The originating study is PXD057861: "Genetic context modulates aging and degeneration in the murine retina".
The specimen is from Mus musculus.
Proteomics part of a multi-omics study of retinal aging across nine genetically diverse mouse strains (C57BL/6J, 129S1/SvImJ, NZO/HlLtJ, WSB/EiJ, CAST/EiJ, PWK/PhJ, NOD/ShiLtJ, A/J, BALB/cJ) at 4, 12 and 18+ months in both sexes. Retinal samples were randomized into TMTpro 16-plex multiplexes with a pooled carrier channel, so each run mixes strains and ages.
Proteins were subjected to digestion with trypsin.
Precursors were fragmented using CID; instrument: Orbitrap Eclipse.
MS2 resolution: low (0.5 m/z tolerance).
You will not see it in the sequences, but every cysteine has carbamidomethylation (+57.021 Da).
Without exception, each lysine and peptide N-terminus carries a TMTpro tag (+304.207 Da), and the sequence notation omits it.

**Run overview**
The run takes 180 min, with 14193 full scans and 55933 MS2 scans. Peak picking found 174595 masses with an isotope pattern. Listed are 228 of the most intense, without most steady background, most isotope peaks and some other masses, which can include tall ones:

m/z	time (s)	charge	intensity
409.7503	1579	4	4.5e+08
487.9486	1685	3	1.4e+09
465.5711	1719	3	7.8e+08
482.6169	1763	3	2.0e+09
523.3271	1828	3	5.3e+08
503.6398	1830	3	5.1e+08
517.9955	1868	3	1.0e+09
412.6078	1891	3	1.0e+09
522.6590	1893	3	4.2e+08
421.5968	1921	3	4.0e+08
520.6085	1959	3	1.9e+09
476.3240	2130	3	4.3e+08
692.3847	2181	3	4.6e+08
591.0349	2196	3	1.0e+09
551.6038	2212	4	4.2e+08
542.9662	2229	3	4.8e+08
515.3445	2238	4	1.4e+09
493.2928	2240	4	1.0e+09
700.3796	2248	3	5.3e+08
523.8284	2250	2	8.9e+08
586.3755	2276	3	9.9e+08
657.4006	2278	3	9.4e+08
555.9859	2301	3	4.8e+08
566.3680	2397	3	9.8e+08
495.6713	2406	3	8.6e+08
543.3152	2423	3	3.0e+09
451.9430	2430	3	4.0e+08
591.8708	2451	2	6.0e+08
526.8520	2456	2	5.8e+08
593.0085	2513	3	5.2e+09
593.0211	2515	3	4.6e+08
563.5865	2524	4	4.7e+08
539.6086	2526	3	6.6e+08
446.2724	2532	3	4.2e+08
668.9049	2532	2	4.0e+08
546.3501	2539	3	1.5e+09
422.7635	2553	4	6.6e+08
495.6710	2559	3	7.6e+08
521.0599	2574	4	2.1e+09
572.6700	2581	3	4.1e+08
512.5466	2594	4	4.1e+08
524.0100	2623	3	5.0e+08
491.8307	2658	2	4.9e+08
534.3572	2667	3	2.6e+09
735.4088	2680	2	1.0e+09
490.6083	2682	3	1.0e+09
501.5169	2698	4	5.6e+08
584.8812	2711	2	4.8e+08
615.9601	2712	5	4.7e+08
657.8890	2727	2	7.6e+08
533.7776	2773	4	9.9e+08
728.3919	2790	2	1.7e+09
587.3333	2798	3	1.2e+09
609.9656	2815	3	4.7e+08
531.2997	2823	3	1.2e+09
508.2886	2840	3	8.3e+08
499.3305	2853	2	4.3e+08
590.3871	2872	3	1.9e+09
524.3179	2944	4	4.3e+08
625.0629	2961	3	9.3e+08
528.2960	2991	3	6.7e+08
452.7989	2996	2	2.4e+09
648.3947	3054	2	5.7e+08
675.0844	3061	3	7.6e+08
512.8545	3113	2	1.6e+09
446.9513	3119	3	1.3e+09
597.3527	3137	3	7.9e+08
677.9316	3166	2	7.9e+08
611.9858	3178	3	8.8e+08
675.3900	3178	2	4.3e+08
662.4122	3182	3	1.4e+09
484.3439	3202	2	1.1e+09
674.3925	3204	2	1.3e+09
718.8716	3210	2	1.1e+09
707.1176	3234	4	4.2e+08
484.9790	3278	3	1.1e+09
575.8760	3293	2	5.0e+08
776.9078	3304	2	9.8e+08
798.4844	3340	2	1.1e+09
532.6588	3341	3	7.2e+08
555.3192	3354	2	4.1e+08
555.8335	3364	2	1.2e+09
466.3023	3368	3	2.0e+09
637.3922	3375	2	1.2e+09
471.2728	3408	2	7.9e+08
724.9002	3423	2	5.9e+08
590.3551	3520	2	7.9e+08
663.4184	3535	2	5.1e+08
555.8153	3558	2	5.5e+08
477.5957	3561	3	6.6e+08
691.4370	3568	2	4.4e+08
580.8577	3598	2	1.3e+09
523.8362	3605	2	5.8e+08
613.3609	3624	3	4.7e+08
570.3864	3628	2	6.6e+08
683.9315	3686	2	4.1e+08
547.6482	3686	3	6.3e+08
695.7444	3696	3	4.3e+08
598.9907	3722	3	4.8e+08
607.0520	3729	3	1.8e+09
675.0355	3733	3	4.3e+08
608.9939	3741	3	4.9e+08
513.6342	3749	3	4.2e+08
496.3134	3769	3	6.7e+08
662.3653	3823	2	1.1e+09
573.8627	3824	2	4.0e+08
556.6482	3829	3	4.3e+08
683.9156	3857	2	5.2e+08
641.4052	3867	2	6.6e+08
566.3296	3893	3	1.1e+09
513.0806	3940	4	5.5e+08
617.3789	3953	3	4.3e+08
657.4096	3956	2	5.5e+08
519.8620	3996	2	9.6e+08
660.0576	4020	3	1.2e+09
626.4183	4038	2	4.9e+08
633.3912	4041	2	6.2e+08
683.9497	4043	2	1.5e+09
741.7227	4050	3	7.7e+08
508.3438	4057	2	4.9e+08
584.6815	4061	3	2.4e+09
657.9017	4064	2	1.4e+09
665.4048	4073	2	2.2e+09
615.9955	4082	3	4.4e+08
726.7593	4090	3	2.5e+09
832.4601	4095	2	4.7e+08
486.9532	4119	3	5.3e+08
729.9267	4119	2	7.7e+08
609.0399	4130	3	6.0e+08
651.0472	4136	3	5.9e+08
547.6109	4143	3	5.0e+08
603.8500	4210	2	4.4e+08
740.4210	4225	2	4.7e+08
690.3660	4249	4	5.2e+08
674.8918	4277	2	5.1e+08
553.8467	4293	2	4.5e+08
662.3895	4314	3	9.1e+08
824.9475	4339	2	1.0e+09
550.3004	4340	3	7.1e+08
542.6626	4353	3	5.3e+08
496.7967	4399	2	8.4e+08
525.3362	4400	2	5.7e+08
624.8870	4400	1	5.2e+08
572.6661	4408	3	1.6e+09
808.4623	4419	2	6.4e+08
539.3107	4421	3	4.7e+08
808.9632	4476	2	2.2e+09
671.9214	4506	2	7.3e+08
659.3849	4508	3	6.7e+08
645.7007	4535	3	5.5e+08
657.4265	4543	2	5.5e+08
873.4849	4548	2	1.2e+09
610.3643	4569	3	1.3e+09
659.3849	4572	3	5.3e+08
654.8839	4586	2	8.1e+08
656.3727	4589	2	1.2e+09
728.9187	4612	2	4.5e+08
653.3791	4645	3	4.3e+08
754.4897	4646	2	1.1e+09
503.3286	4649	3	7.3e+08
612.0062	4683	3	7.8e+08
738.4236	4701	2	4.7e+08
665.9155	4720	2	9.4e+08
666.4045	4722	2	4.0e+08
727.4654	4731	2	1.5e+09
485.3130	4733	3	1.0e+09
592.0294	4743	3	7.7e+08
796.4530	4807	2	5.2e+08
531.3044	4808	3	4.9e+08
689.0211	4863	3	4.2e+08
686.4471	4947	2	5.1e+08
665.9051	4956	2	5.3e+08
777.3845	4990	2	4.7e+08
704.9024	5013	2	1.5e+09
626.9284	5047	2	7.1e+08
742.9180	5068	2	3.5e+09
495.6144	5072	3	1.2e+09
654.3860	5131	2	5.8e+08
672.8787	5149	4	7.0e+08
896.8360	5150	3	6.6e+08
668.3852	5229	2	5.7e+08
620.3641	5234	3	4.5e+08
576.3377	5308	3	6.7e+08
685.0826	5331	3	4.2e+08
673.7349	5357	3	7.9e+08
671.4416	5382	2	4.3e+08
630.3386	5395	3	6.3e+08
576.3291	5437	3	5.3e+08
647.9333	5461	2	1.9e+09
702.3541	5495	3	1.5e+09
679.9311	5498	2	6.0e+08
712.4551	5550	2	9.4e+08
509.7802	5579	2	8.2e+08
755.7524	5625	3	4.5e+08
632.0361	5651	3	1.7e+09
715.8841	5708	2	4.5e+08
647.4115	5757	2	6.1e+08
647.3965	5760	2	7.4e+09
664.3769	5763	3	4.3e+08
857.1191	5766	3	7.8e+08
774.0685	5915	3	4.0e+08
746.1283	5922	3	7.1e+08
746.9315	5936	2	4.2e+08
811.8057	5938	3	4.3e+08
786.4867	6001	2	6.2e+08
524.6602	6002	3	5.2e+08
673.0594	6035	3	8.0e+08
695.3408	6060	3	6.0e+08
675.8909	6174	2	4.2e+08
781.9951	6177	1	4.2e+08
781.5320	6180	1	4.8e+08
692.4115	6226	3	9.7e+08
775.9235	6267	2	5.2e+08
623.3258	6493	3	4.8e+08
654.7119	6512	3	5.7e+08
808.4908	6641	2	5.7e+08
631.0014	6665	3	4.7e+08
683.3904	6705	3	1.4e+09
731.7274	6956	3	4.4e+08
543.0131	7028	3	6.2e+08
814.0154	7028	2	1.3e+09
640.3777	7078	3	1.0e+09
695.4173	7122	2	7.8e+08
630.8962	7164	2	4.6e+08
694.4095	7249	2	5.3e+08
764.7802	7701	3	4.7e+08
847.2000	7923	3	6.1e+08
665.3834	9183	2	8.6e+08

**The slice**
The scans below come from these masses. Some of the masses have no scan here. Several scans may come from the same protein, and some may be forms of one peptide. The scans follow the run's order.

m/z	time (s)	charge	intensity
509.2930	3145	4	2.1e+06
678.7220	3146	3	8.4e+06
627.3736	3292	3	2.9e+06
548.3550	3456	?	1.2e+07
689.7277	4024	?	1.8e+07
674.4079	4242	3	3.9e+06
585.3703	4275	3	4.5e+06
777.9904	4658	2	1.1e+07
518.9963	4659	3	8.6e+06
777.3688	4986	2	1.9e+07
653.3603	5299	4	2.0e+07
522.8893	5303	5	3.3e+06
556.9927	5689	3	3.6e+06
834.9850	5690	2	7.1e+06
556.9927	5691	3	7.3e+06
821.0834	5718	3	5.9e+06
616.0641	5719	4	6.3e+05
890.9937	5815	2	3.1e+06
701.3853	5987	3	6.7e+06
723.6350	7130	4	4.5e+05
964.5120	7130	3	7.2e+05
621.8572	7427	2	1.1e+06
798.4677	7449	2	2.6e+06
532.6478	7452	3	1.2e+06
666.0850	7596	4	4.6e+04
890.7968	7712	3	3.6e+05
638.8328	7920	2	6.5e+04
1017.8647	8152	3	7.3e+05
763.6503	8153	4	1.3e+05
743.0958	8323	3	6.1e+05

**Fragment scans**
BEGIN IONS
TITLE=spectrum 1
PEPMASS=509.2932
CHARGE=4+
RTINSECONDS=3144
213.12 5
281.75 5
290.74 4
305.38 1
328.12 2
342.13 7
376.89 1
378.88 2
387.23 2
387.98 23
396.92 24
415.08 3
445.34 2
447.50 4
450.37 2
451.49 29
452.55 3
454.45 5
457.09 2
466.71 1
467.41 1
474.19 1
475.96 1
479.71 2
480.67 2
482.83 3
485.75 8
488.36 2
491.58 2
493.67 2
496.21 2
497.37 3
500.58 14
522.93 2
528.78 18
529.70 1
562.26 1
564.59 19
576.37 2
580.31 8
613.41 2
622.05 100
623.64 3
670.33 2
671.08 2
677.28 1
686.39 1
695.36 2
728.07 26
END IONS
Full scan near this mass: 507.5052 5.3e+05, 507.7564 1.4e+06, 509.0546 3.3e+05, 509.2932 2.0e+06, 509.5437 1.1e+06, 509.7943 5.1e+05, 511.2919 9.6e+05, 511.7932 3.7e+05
Leading candidate: RPQVTLQDPDEK (confidence 99%)
Protein: NADH-cytochrome b5 reductase 1 (Cyb5r1, Q9DB73)
Identified fragments:
y_2(2+): 290.74
y_4(2+): 396.92
y_1: 451.49
y_1 13C: 452.55
y_5(2+): 454.45
b_6(2+): 500.58
b_7(2+): 564.59
y_2: 580.31
b_8(2+): 622.05
b_10(2+): 728.07

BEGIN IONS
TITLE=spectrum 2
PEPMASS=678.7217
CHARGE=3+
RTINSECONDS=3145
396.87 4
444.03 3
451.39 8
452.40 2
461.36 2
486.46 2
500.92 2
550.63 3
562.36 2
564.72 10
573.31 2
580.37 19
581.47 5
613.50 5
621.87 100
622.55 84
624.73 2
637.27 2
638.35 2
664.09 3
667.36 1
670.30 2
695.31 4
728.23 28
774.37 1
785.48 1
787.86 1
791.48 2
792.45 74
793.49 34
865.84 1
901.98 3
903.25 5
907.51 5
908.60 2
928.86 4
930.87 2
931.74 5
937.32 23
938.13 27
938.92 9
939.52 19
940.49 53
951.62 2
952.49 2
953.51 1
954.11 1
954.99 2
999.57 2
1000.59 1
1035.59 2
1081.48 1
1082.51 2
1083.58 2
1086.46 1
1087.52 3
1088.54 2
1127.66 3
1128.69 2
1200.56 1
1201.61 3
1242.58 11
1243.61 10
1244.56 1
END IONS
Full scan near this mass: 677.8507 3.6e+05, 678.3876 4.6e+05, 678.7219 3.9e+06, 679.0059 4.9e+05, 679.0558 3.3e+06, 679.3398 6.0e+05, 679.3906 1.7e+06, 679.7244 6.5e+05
Same neutral mass as scan 1, at another charge and at about the same time. The peaks in common include scan 1's b_7(2+), b_8(2+), b_10(2+), y_1, y_2 and y_4(2+).
Leading candidate: RPQVTLQDPDEK (confidence 99%)
Protein: NADH-cytochrome b5 reductase 1 (Cyb5r1, Q9DB73)
Identified fragments:
y_4(2+): 396.87
b_5(2+): 444.03
y_1: 451.39
y_1 13C: 452.40
b_7(2+): 564.72
y_2: 580.37
y_2 13C: 581.47
b_8(2+): 621.87
y_3: 695.31
b_10(2+): 728.23
y_4: 792.45
y_4 13C: 793.49
y_5: 907.51
y_5 13C: 908.60
y_6: 1035.59
b_7: 1127.66
b_7 13C: 1128.69
b_8: 1242.58
b_8 13C: 1243.61

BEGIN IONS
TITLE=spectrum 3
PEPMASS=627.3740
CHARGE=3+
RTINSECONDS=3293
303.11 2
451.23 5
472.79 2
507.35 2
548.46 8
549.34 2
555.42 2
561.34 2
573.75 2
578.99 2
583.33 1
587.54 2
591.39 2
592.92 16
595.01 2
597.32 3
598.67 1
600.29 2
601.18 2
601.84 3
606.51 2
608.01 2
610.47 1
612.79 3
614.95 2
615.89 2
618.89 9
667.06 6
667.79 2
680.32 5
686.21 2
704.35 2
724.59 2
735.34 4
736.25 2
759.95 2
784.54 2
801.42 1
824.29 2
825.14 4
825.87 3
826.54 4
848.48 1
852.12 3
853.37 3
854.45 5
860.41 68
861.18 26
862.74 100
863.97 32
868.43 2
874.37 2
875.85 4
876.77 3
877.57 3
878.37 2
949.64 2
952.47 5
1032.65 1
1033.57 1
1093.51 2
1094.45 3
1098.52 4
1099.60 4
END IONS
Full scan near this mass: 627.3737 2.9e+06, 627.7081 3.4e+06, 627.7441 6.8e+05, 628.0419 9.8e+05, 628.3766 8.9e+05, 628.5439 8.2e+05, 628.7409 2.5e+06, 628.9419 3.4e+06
Leading candidate: GCGGVITLNRPK (confidence 90%)
Protein: 3-hydroxyisobutyryl-CoA hydrolase, mitochondrial (Hibch, Q8QZS1)
Identified fragments:
y_1: 451.23
y_2: 548.46
y_2 13C: 549.34
b_10(2+): 667.06
y_3: 704.35
b_5: 735.34
b_5 13C: 736.25

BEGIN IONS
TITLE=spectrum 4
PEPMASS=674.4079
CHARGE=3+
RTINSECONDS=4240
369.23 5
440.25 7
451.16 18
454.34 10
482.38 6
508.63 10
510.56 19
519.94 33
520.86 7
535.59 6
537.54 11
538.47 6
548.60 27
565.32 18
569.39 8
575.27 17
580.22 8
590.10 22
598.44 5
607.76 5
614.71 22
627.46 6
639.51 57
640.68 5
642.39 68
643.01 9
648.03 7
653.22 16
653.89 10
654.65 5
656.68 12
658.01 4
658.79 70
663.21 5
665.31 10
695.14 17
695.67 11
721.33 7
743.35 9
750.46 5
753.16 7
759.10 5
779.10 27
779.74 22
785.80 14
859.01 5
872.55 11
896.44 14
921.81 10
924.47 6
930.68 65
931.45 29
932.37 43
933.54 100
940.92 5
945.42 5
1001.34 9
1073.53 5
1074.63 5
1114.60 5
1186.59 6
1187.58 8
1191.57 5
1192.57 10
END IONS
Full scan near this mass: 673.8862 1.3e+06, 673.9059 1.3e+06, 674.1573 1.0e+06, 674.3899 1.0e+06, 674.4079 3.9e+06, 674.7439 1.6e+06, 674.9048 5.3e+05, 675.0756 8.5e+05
Leading candidate: KGILEEYEK (confidence 99%)
Protein: Regulator of G-protein signaling 9 (Rgs9, O54828)
Identified fragments:
b_1(2+): 369.23
y_1: 451.16
b_3(2+): 454.34
b_5(2+): 575.27
y_2: 580.22
y_7(2+): 614.71
y_8(2+): 643.01
y_3: 743.35
b_8(2+): 785.80
y_4: 872.55
y_5: 1001.34
y_6: 1114.60

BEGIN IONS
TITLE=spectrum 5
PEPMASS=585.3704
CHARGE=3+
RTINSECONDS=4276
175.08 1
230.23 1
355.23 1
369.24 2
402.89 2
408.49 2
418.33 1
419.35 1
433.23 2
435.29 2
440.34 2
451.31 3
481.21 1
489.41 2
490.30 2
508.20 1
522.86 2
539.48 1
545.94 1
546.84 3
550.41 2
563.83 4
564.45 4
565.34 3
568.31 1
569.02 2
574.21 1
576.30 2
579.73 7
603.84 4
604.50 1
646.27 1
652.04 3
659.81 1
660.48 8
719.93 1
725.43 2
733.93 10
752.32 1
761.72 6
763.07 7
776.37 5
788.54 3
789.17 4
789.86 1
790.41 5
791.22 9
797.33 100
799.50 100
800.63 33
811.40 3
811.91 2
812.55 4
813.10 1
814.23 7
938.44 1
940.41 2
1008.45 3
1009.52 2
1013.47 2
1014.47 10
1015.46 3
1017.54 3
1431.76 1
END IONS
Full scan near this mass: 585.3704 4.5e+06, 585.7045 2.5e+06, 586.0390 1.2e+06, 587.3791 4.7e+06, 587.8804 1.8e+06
Leading candidate: KQINNIFLR (confidence 90%)
Protein: Serine/threonine-protein phosphatase 2A 56 kDa regulatory subunit epsilon isoform (Ppp2r5e, Q61151) (or a close relative)
Identified fragments:
b_1(2+): 369.24
b_4(2+): 546.84
b_5(2+): 603.84
b_6(2+): 660.48
b_7(2+): 733.93
y_6: 776.37
b_8(2+): 790.41
y_8: 1017.54

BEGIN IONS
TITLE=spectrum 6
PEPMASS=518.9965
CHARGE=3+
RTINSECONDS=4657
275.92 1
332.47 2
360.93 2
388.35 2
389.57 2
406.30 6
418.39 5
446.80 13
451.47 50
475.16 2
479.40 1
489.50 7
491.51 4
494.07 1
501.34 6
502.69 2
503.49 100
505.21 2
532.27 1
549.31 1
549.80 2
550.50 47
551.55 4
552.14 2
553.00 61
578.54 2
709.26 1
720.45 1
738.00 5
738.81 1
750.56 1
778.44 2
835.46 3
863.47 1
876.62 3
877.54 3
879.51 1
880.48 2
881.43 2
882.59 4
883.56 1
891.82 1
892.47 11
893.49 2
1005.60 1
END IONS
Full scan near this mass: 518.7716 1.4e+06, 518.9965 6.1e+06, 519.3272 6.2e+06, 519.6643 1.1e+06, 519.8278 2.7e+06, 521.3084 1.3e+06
Leading candidate: SSVSLGGIVK (confidence 99%)
Protein: Regulator of G-protein signaling 9 (Rgs9, O54828)
Identified fragments:
b_6(2+): 418.39
b_7(2+): 446.80
y_1: 451.47
y_7(2+): 489.50
b_8(2+): 503.49
y_2: 550.50
y_2 13C: 551.55
b_9(2+): 553.00
b_5: 778.44
b_6: 835.46
b_7: 892.47
b_7 13C: 893.49
b_8: 1005.60

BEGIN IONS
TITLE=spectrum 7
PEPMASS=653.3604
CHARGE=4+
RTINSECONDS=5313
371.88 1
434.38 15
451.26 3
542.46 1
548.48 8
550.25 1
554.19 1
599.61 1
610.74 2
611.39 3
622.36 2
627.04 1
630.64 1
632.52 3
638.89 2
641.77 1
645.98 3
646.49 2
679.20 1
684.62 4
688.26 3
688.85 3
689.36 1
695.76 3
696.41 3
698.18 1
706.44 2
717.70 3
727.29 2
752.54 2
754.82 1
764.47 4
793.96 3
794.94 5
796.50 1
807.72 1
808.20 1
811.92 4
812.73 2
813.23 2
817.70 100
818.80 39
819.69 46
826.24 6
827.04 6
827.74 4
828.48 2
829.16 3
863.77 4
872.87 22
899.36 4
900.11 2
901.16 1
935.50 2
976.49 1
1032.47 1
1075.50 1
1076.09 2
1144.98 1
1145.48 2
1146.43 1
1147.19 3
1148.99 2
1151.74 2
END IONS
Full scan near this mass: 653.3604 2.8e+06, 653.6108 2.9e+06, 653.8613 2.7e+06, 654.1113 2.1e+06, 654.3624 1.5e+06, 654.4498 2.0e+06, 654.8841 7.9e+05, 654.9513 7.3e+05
Leading candidate: RPPSAFFLFCSEYRPK (confidence 99%)
Protein: High mobility group protein B1 (Hmgb1, P63158)
Identified fragments:
y_4(2+) or y_1-17: 434.38
y_1: 451.26
y_2: 548.48
b_9(2+): 684.62
y_8(2+): 695.76
y_9(2+): 752.54
b_10(2+): 764.47
b_12(2+): 872.87

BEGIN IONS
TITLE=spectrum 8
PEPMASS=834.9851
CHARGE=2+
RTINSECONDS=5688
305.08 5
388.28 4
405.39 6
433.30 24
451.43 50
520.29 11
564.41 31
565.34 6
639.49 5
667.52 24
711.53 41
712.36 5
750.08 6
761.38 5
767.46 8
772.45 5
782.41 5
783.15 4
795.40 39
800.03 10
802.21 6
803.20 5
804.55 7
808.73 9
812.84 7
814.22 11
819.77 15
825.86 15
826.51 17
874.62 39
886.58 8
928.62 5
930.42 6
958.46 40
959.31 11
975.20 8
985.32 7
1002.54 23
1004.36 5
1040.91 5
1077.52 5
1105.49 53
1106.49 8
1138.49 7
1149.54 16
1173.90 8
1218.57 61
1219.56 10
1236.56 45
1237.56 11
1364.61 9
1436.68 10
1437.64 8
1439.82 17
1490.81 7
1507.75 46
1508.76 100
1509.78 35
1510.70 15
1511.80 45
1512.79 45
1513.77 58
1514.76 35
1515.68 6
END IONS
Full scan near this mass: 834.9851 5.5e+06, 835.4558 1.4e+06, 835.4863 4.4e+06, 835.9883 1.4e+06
Leading candidate: QSFQYFLK (confidence 99%)
Protein: Regulator of G-protein signaling 9 (Rgs9, O54828)
Identified fragments:
a_1: 405.39
b_1: 433.30
y_1: 451.43
b_2: 520.29
y_2: 564.41
y_2 13C: 565.34
a_3: 639.49
b_3: 667.52
y_3: 711.53
y_3 13C: 712.36
a_4: 767.46
b_4: 795.40
prec-18(2+): 825.86
y_4: 874.62
a_5: 930.42
b_5: 958.46
b_5 13C: 959.31
y_5: 1002.54
a_6: 1077.52
b_6: 1105.49
b_6 13C: 1106.49
y_6: 1149.54
b_7: 1218.57
b_7 13C: 1219.56
y_7: 1236.56
y_7 13C: 1237.56

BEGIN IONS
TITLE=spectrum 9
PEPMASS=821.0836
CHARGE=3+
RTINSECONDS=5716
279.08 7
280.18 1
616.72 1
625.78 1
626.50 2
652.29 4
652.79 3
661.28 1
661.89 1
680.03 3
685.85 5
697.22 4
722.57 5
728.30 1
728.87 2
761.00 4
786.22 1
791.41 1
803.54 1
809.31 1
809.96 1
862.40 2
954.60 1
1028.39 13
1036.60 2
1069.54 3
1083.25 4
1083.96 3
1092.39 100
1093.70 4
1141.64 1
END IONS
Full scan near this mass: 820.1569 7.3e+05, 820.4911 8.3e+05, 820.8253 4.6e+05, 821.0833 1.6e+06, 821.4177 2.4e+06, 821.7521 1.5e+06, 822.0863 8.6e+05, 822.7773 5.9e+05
Leading candidate: LGEMWNNTAADDKQPY (confidence 90%)
Protein: High mobility group protein B1 (Hmgb1, P63158)
Identified fragments:
y_2: 279.08
b_9-18(2+): 652.29
b_10(2+): 697.22
b_13(2+): 1028.39
y_6: 1069.54
b_14-18(2+): 1083.25
b_14(2+): 1092.39

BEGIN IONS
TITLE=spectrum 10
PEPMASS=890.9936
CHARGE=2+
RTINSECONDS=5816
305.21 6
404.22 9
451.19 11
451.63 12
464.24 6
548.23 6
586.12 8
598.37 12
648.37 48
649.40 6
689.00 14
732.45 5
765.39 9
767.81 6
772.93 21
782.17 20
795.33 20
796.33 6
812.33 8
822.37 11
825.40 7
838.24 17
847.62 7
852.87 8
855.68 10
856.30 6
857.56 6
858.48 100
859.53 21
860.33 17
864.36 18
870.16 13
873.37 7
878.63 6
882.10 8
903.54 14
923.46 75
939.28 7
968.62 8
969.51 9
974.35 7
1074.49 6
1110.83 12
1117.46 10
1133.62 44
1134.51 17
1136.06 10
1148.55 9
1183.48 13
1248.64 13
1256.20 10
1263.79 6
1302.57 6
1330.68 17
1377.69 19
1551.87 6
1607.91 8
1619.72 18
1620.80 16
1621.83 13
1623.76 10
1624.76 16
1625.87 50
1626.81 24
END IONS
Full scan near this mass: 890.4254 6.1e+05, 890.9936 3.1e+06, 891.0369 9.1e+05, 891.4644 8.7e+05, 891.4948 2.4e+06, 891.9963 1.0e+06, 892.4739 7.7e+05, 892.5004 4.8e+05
Leading candidate: VEDFQPYFK (confidence 99%)
Protein: Peroxiredoxin-like 2A (Prxl2a, Q9CYH2)
Identified fragments:
b_1: 404.22
y_1: 451.19
y_2: 598.37
b_3: 648.37
b_3 13C: 649.40
b_4: 795.33
b_4 13C: 796.33
y_4: 858.48
y_4 13C: 859.53
prec-18(2+): 882.10
b_5: 923.46
y_5-18: 968.62
y_5-17: 969.51
y_6: 1133.62
y_6 13C: 1134.51
b_7: 1183.48
y_7: 1248.64
a_8: 1302.57
b_8: 1330.68
y_8: 1377.69

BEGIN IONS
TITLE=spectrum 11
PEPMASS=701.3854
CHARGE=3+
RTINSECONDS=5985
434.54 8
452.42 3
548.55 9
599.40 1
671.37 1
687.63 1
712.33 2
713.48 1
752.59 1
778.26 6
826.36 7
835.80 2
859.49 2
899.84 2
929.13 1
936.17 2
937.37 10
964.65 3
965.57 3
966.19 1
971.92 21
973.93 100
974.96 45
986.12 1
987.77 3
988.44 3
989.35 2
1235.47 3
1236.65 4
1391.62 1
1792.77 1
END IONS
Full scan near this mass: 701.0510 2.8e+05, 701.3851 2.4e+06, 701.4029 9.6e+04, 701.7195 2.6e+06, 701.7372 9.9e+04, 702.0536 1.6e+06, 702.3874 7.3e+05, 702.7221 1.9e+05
Leading candidate: FFLFCSEYRPK (confidence 90%)
Protein: High mobility group protein B1 (Hmgb1, P63158)
Identified fragments:
b_1: 452.42
y_2: 548.55
b_2: 599.40
b_3: 712.33
b_3 13C: 713.48
b_9(2+): 778.26
b_4: 859.49
b_7: 1235.47

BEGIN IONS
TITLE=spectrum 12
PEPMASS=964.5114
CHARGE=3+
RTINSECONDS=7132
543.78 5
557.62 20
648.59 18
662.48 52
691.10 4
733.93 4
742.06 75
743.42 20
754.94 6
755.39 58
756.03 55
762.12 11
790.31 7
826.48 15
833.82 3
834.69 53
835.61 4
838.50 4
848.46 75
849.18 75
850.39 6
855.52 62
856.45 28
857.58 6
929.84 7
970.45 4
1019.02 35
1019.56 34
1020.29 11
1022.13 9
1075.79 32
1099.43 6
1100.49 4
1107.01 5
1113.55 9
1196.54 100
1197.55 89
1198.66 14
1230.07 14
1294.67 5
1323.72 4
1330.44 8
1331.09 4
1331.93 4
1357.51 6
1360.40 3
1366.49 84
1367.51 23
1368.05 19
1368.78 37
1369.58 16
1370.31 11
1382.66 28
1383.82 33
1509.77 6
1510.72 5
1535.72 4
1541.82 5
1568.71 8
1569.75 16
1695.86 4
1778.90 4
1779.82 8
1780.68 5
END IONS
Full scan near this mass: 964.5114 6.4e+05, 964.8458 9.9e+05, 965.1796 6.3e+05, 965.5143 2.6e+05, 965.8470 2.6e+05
Leading candidate: ESCKPIWWPEDIPWANVR (confidence 99%)
Protein: Nuclear respiratory factor 1 (Nrf1, Q9WU00)
Identified fragments:
b_4(2+): 557.62
b_6(2+): 662.48
y_6: 742.06
b_7(2+): 755.39
y_7-17: 838.50
b_8(2+): 848.46
y_7: 855.52
y_7 13C: 856.45
y_8: 970.45
b_11(2+): 1019.02
b_12(2+): 1075.79
y_9: 1099.43
y_9 13C: 1100.49
b_4: 1113.55
y_10: 1196.54
y_10 13C: 1197.55
y_17(2+): 1230.07
b_6: 1323.72
y_11: 1382.66
b_7: 1509.77
b_7 13C: 1510.72
y_12: 1568.71
b_8: 1695.86
y_14: 1778.90

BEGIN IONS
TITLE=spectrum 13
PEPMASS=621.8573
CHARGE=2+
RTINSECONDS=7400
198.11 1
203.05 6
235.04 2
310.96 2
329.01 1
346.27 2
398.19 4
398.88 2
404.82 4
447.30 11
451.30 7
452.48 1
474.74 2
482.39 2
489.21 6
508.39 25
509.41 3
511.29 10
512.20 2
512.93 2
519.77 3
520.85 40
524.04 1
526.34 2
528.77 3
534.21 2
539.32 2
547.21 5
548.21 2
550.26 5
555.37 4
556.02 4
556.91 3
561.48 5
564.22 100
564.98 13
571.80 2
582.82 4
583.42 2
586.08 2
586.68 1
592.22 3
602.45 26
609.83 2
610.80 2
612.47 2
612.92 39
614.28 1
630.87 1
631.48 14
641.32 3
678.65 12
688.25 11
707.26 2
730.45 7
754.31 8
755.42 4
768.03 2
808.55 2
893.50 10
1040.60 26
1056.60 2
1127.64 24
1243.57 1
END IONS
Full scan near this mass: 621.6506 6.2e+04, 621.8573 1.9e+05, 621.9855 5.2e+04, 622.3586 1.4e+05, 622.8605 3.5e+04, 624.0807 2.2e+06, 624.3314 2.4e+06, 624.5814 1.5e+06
Leading candidate: ALIQYFSP (confidence 99%)
Protein: COP9 signalosome complex subunit 1 (Gps1, Q99LD4)
Identified fragments:
y_2: 203.05
b_2: 489.21
b_3: 602.45
prec-18(2+): 612.92
y_5: 641.32
b_4: 730.45
y_6: 754.31
y_6 13C: 755.42
b_5: 893.50
b_6: 1040.60
b_7: 1127.64

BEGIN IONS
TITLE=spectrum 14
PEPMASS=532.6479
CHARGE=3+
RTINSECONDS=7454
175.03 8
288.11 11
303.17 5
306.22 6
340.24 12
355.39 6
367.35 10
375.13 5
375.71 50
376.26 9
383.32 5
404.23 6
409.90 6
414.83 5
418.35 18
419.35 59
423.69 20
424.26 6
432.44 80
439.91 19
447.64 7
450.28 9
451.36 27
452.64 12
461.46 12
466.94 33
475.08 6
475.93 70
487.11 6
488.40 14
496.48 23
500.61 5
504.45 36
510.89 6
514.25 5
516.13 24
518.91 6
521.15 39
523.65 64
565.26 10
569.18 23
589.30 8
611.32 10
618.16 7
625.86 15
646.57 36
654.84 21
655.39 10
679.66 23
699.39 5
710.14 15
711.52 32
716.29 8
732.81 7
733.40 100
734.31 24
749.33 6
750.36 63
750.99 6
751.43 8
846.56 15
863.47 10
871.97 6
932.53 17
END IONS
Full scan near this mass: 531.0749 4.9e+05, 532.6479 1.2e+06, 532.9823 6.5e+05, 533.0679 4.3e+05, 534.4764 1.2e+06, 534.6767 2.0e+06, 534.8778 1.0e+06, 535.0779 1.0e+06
Leading candidate: FLNALSLNMIR (confidence 99%)
Protein: 3-hydroxyisobutyryl-CoA hydrolase, mitochondrial (Hibch, Q8QZS1)
Identified fragments:
y_1: 175.03
y_2: 288.11
y_6(2+): 367.35
y_7-18(2+): 414.83
y_3: 419.35
y_7(2+) or b_5-18(2+): 423.69
b_5(2+): 432.44
b_6-18(2+): 466.94
b_6(2+): 475.93
b_7-18(2+): 523.65
b_2: 565.26
y_5: 646.57
b_9(2+): 654.84
b_3: 679.66
b_10(2+): 711.52
y_6: 733.40
y_6 13C: 734.31
b_4: 750.36
y_7: 846.56
b_5: 863.47

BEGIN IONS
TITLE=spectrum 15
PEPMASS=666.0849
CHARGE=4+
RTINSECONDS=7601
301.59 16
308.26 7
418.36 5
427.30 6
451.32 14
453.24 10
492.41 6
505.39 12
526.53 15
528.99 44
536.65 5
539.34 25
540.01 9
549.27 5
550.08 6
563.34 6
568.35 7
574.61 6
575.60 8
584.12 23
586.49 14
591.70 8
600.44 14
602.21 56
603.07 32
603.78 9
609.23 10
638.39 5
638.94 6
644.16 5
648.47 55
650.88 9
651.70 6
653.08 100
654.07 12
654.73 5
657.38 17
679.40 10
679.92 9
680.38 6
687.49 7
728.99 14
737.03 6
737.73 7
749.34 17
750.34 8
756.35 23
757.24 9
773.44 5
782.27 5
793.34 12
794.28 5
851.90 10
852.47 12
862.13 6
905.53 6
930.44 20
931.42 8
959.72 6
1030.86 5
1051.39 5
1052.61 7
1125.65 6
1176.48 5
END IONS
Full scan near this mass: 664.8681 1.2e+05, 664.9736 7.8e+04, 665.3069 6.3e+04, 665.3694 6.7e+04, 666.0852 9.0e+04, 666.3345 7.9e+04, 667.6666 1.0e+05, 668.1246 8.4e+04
Leading candidate: TVYFDFQVGEDPPLFPSENR (confidence 99%)
Protein: Transmembrane emp24 domain-containing protein 7 (Tmed7, D3YZZ5)
Identified fragments:
y_5(2+): 301.59
y_3: 418.36
b_2 or y_4: 505.39
y_9(2+): 528.99
b_6(2+): 539.34
y_10(2+): 586.49
y_5: 602.21
y_11(2+): 650.88
b_8(2+): 653.08
y_12(2+): 679.40
y_13(2+): 728.99
b_10-18(2+): 737.03
y_6: 749.34
y_6 13C: 750.34
y_14(2+): 793.34
b_12(2+): 851.90
b_5: 930.44
b_5 13C: 931.42

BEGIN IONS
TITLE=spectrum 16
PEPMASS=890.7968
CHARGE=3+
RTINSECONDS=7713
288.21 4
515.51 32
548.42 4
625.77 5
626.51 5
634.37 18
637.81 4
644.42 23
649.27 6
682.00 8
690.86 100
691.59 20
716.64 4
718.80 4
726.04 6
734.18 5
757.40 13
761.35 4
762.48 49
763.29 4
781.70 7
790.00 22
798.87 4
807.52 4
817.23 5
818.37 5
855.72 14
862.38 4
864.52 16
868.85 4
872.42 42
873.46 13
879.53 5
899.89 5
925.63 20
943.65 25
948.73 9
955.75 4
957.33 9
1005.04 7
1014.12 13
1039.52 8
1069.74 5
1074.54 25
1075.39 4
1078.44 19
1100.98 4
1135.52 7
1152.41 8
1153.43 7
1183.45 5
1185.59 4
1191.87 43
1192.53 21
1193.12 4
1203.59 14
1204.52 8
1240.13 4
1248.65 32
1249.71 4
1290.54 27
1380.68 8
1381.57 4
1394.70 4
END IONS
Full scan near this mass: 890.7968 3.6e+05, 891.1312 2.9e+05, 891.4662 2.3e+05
Leading candidate: GSVTIYNNNLSEMADLENILR (confidence 99%)
Protein: ABC-type organic anion transporter ABCA8B (Abca8b, Q8K440)
Identified fragments:
y_2: 288.21
y_4: 515.51
b_3: 548.42
y_5-18: 626.51
b_9(2+): 634.37
y_5: 644.42
b_4: 649.27
b_10-18(2+): 682.00
b_10(2+): 690.86
y_6: 757.40
b_5: 762.48
b_5 13C: 763.29
b_12-18(2+): 790.00
b_12(2+): 798.87
b_13-18(2+): 855.72
b_13(2+) or y_15-18(2+): 864.52
y_7: 872.42
b_14(2+): 899.89
b_6: 925.63
y_8: 943.65
b_15-18(2+): 948.73
b_15(2+): 957.33
b_16-18(2+): 1005.04
b_16(2+): 1014.12
b_7: 1039.52
y_9: 1074.54
y_9 13C: 1075.39
b_17(2+): 1078.44
y_10-18: 1185.59
b_19(2+): 1191.87
y_10: 1203.59
y_10 13C: 1204.52
b_20(2+): 1248.65
y_11: 1290.54
b_10: 1380.68
b_10 13C: 1381.57

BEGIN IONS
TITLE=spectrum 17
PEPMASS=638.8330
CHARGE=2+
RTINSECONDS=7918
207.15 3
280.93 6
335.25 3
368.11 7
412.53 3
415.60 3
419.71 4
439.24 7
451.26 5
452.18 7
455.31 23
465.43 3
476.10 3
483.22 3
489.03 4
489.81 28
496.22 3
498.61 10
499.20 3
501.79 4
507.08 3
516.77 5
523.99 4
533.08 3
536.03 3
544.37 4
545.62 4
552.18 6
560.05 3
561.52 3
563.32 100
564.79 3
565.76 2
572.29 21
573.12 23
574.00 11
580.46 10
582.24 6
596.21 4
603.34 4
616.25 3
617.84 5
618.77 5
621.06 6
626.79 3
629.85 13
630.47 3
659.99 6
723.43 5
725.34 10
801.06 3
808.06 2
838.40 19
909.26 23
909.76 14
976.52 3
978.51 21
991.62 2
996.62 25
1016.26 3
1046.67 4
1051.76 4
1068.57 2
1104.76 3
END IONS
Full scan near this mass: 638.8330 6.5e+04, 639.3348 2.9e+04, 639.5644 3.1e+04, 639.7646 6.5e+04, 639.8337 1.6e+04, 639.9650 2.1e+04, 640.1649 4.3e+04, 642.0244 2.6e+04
Leading candidate: CFLLASFD (confidence 98%)
Protein: COP9 signalosome complex subunit 1 (Gps1, Q99LD4)
Identified fragments:
y_2: 280.93
y_3: 368.11
y_4: 439.24
y_5: 552.18
prec-18(2+): 629.85
b_3: 725.34
b_4: 838.40
b_5: 909.26
b_6-18: 978.51
b_6: 996.62

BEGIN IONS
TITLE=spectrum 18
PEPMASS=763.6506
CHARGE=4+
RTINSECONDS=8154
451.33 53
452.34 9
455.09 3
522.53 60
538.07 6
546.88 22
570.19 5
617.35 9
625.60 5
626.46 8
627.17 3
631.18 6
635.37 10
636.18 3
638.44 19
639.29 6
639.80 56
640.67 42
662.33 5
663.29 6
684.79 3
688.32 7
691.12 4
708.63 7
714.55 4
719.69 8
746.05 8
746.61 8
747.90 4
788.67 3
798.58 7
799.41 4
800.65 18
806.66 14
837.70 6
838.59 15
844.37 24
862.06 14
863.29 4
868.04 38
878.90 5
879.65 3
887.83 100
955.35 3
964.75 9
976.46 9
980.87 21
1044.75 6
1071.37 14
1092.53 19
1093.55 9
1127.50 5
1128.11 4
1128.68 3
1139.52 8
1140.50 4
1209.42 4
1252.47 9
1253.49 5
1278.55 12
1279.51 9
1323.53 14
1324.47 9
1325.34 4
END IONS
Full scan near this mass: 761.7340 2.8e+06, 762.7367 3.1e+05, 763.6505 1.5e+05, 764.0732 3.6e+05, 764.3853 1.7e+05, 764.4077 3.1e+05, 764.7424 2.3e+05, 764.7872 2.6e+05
Leading candidate: FWPTQQWPAEDTDYAIYLAK (confidence 99%)
Protein: Regulator of G-protein signaling 9 (Rgs9, O54828)
Identified fragments:
y_1: 451.33
y_2: 522.53
b_6(2+): 546.88
y_3-18: 617.35
y_3: 635.37
y_3 13C: 636.18
b_2: 638.44
b_2 13C: 639.29
b_7(2+): 639.80
b_10(2+): 788.67
y_4: 798.58
y_4 13C: 799.41
y_13(2+): 887.83
b_5 or y_6-18: 964.75
y_14(2+): 980.87
y_15(2+): 1044.75
b_15(2+): 1071.37
b_6: 1092.53
b_6 13C: 1093.55
b_7: 1278.55
b_7 13C: 1279.51

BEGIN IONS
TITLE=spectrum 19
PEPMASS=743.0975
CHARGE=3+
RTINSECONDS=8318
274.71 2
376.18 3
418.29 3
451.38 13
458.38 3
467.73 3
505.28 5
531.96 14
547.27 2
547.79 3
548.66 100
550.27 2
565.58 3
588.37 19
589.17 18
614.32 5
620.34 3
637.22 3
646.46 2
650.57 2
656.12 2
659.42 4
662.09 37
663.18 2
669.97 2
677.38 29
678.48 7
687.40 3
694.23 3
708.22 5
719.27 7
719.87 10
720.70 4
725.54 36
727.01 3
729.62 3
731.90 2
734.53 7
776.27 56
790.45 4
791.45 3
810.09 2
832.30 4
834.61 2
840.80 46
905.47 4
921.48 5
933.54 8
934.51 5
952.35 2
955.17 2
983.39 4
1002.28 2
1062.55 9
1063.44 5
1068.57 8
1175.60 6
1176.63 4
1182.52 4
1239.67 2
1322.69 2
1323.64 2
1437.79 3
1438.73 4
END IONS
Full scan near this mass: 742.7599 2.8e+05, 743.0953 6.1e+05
Leading candidate: LLDSTVELFDIEPK (confidence 99%)
Protein: FERM, ARHGEF and pleckstrin domain-containing protein 2 (Farp2, Q91VS8)
Identified fragments:
b_1: 418.29
y_1: 451.38
b_7(2+): 531.96
b_8(2+): 588.37
b_3: 646.46
y_3-18: 659.42
b_9(2+): 662.09
y_3: 677.38
y_3 13C: 678.48
b_10(2+): 719.87
b_11(2+): 776.27
y_4: 790.45
b_5: 834.61
b_12(2+): 840.80
b_6: 933.54
b_6 13C: 934.51
b_7: 1062.55
b_7 13C: 1063.44
b_8: 1175.60
b_8 13C: 1176.63
b_9: 1322.69
b_9 13C: 1323.64
b_10: 1437.79

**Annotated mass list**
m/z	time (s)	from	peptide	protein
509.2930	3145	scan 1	RPQVTLQDPDEK	Cyb5r1
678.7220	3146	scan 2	RPQVTLQDPDEK	Cyb5r1
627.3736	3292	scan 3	GCGGVITLNRPK	Hibch
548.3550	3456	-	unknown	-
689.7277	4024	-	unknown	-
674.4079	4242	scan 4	KGILEEYEK	Rgs9
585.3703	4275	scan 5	KQINNIFLR	Ppp2r5e (or a close relative)
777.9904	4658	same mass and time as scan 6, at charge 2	SSVSLGGIVK	Rgs9
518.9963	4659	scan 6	SSVSLGGIVK	Rgs9
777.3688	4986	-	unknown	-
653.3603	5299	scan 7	RPPSAFFLFCSEYRPK	Hmgb1
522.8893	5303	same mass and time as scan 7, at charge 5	RPPSAFFLFCSEYRPK	Hmgb1
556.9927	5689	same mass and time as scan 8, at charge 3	QSFQYFLK	Rgs9
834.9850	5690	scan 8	QSFQYFLK	Rgs9
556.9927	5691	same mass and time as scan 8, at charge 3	QSFQYFLK	Rgs9
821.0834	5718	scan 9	LGEMWNNTAADDKQPY	Hmgb1
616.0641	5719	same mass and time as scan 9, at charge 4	LGEMWNNTAADDKQPY	Hmgb1
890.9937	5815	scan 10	VEDFQPYFK	Prxl2a
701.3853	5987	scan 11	FFLFCSEYRPK	Hmgb1
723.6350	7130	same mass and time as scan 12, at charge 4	ESCKPIWWPEDIPWANVR	Nrf1
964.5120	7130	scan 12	ESCKPIWWPEDIPWANVR	Nrf1
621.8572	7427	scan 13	ALIQYFSP	Gps1
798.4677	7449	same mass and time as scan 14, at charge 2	FLNALSLNMIR	Hibch
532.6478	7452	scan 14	FLNALSLNMIR	Hibch
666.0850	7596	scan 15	TVYFDFQVGEDPPLFPSENR	Tmed7
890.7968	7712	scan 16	GSVTIYNNNLSEMADLENILR	Abca8b
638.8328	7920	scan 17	CFLLASFD	Gps1
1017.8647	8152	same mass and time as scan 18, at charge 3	FWPTQQWPAEDTDYAIYLAK	Rgs9
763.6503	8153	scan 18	FWPTQQWPAEDTDYAIYLAK	Rgs9
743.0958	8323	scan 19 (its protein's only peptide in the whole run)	LLDSTVELFDIEPK	Farp2 (rests on one peptide)

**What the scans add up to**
- Scans 3 and 14: 2 peptides of 3-hydroxyisobutyryl-CoA hydrolase, mitochondrial (Hibch, Q8QZS1). These scans cover residues 43-65 of its 385 residues.
- Scans 4, 6, 8 and 18: 4 peptides of Regulator of G-protein signaling 9 (Rgs9, O54828). These scans cover residues 108-127, 133-141, 240-249 and 311-318 of its 675 residues.
- Scans 7, 9 and 11: 3 peptides of High mobility group protein B1 (Hmgb1, P63158). These scans cover residues 97-112 and 129-144 of its 215 residues.
- Scans 13 and 17: 2 peptides of COP9 signalosome complex subunit 1 (Gps1, Q99LD4). These scans cover residues 249-256 and 353-360 of its 471 residues.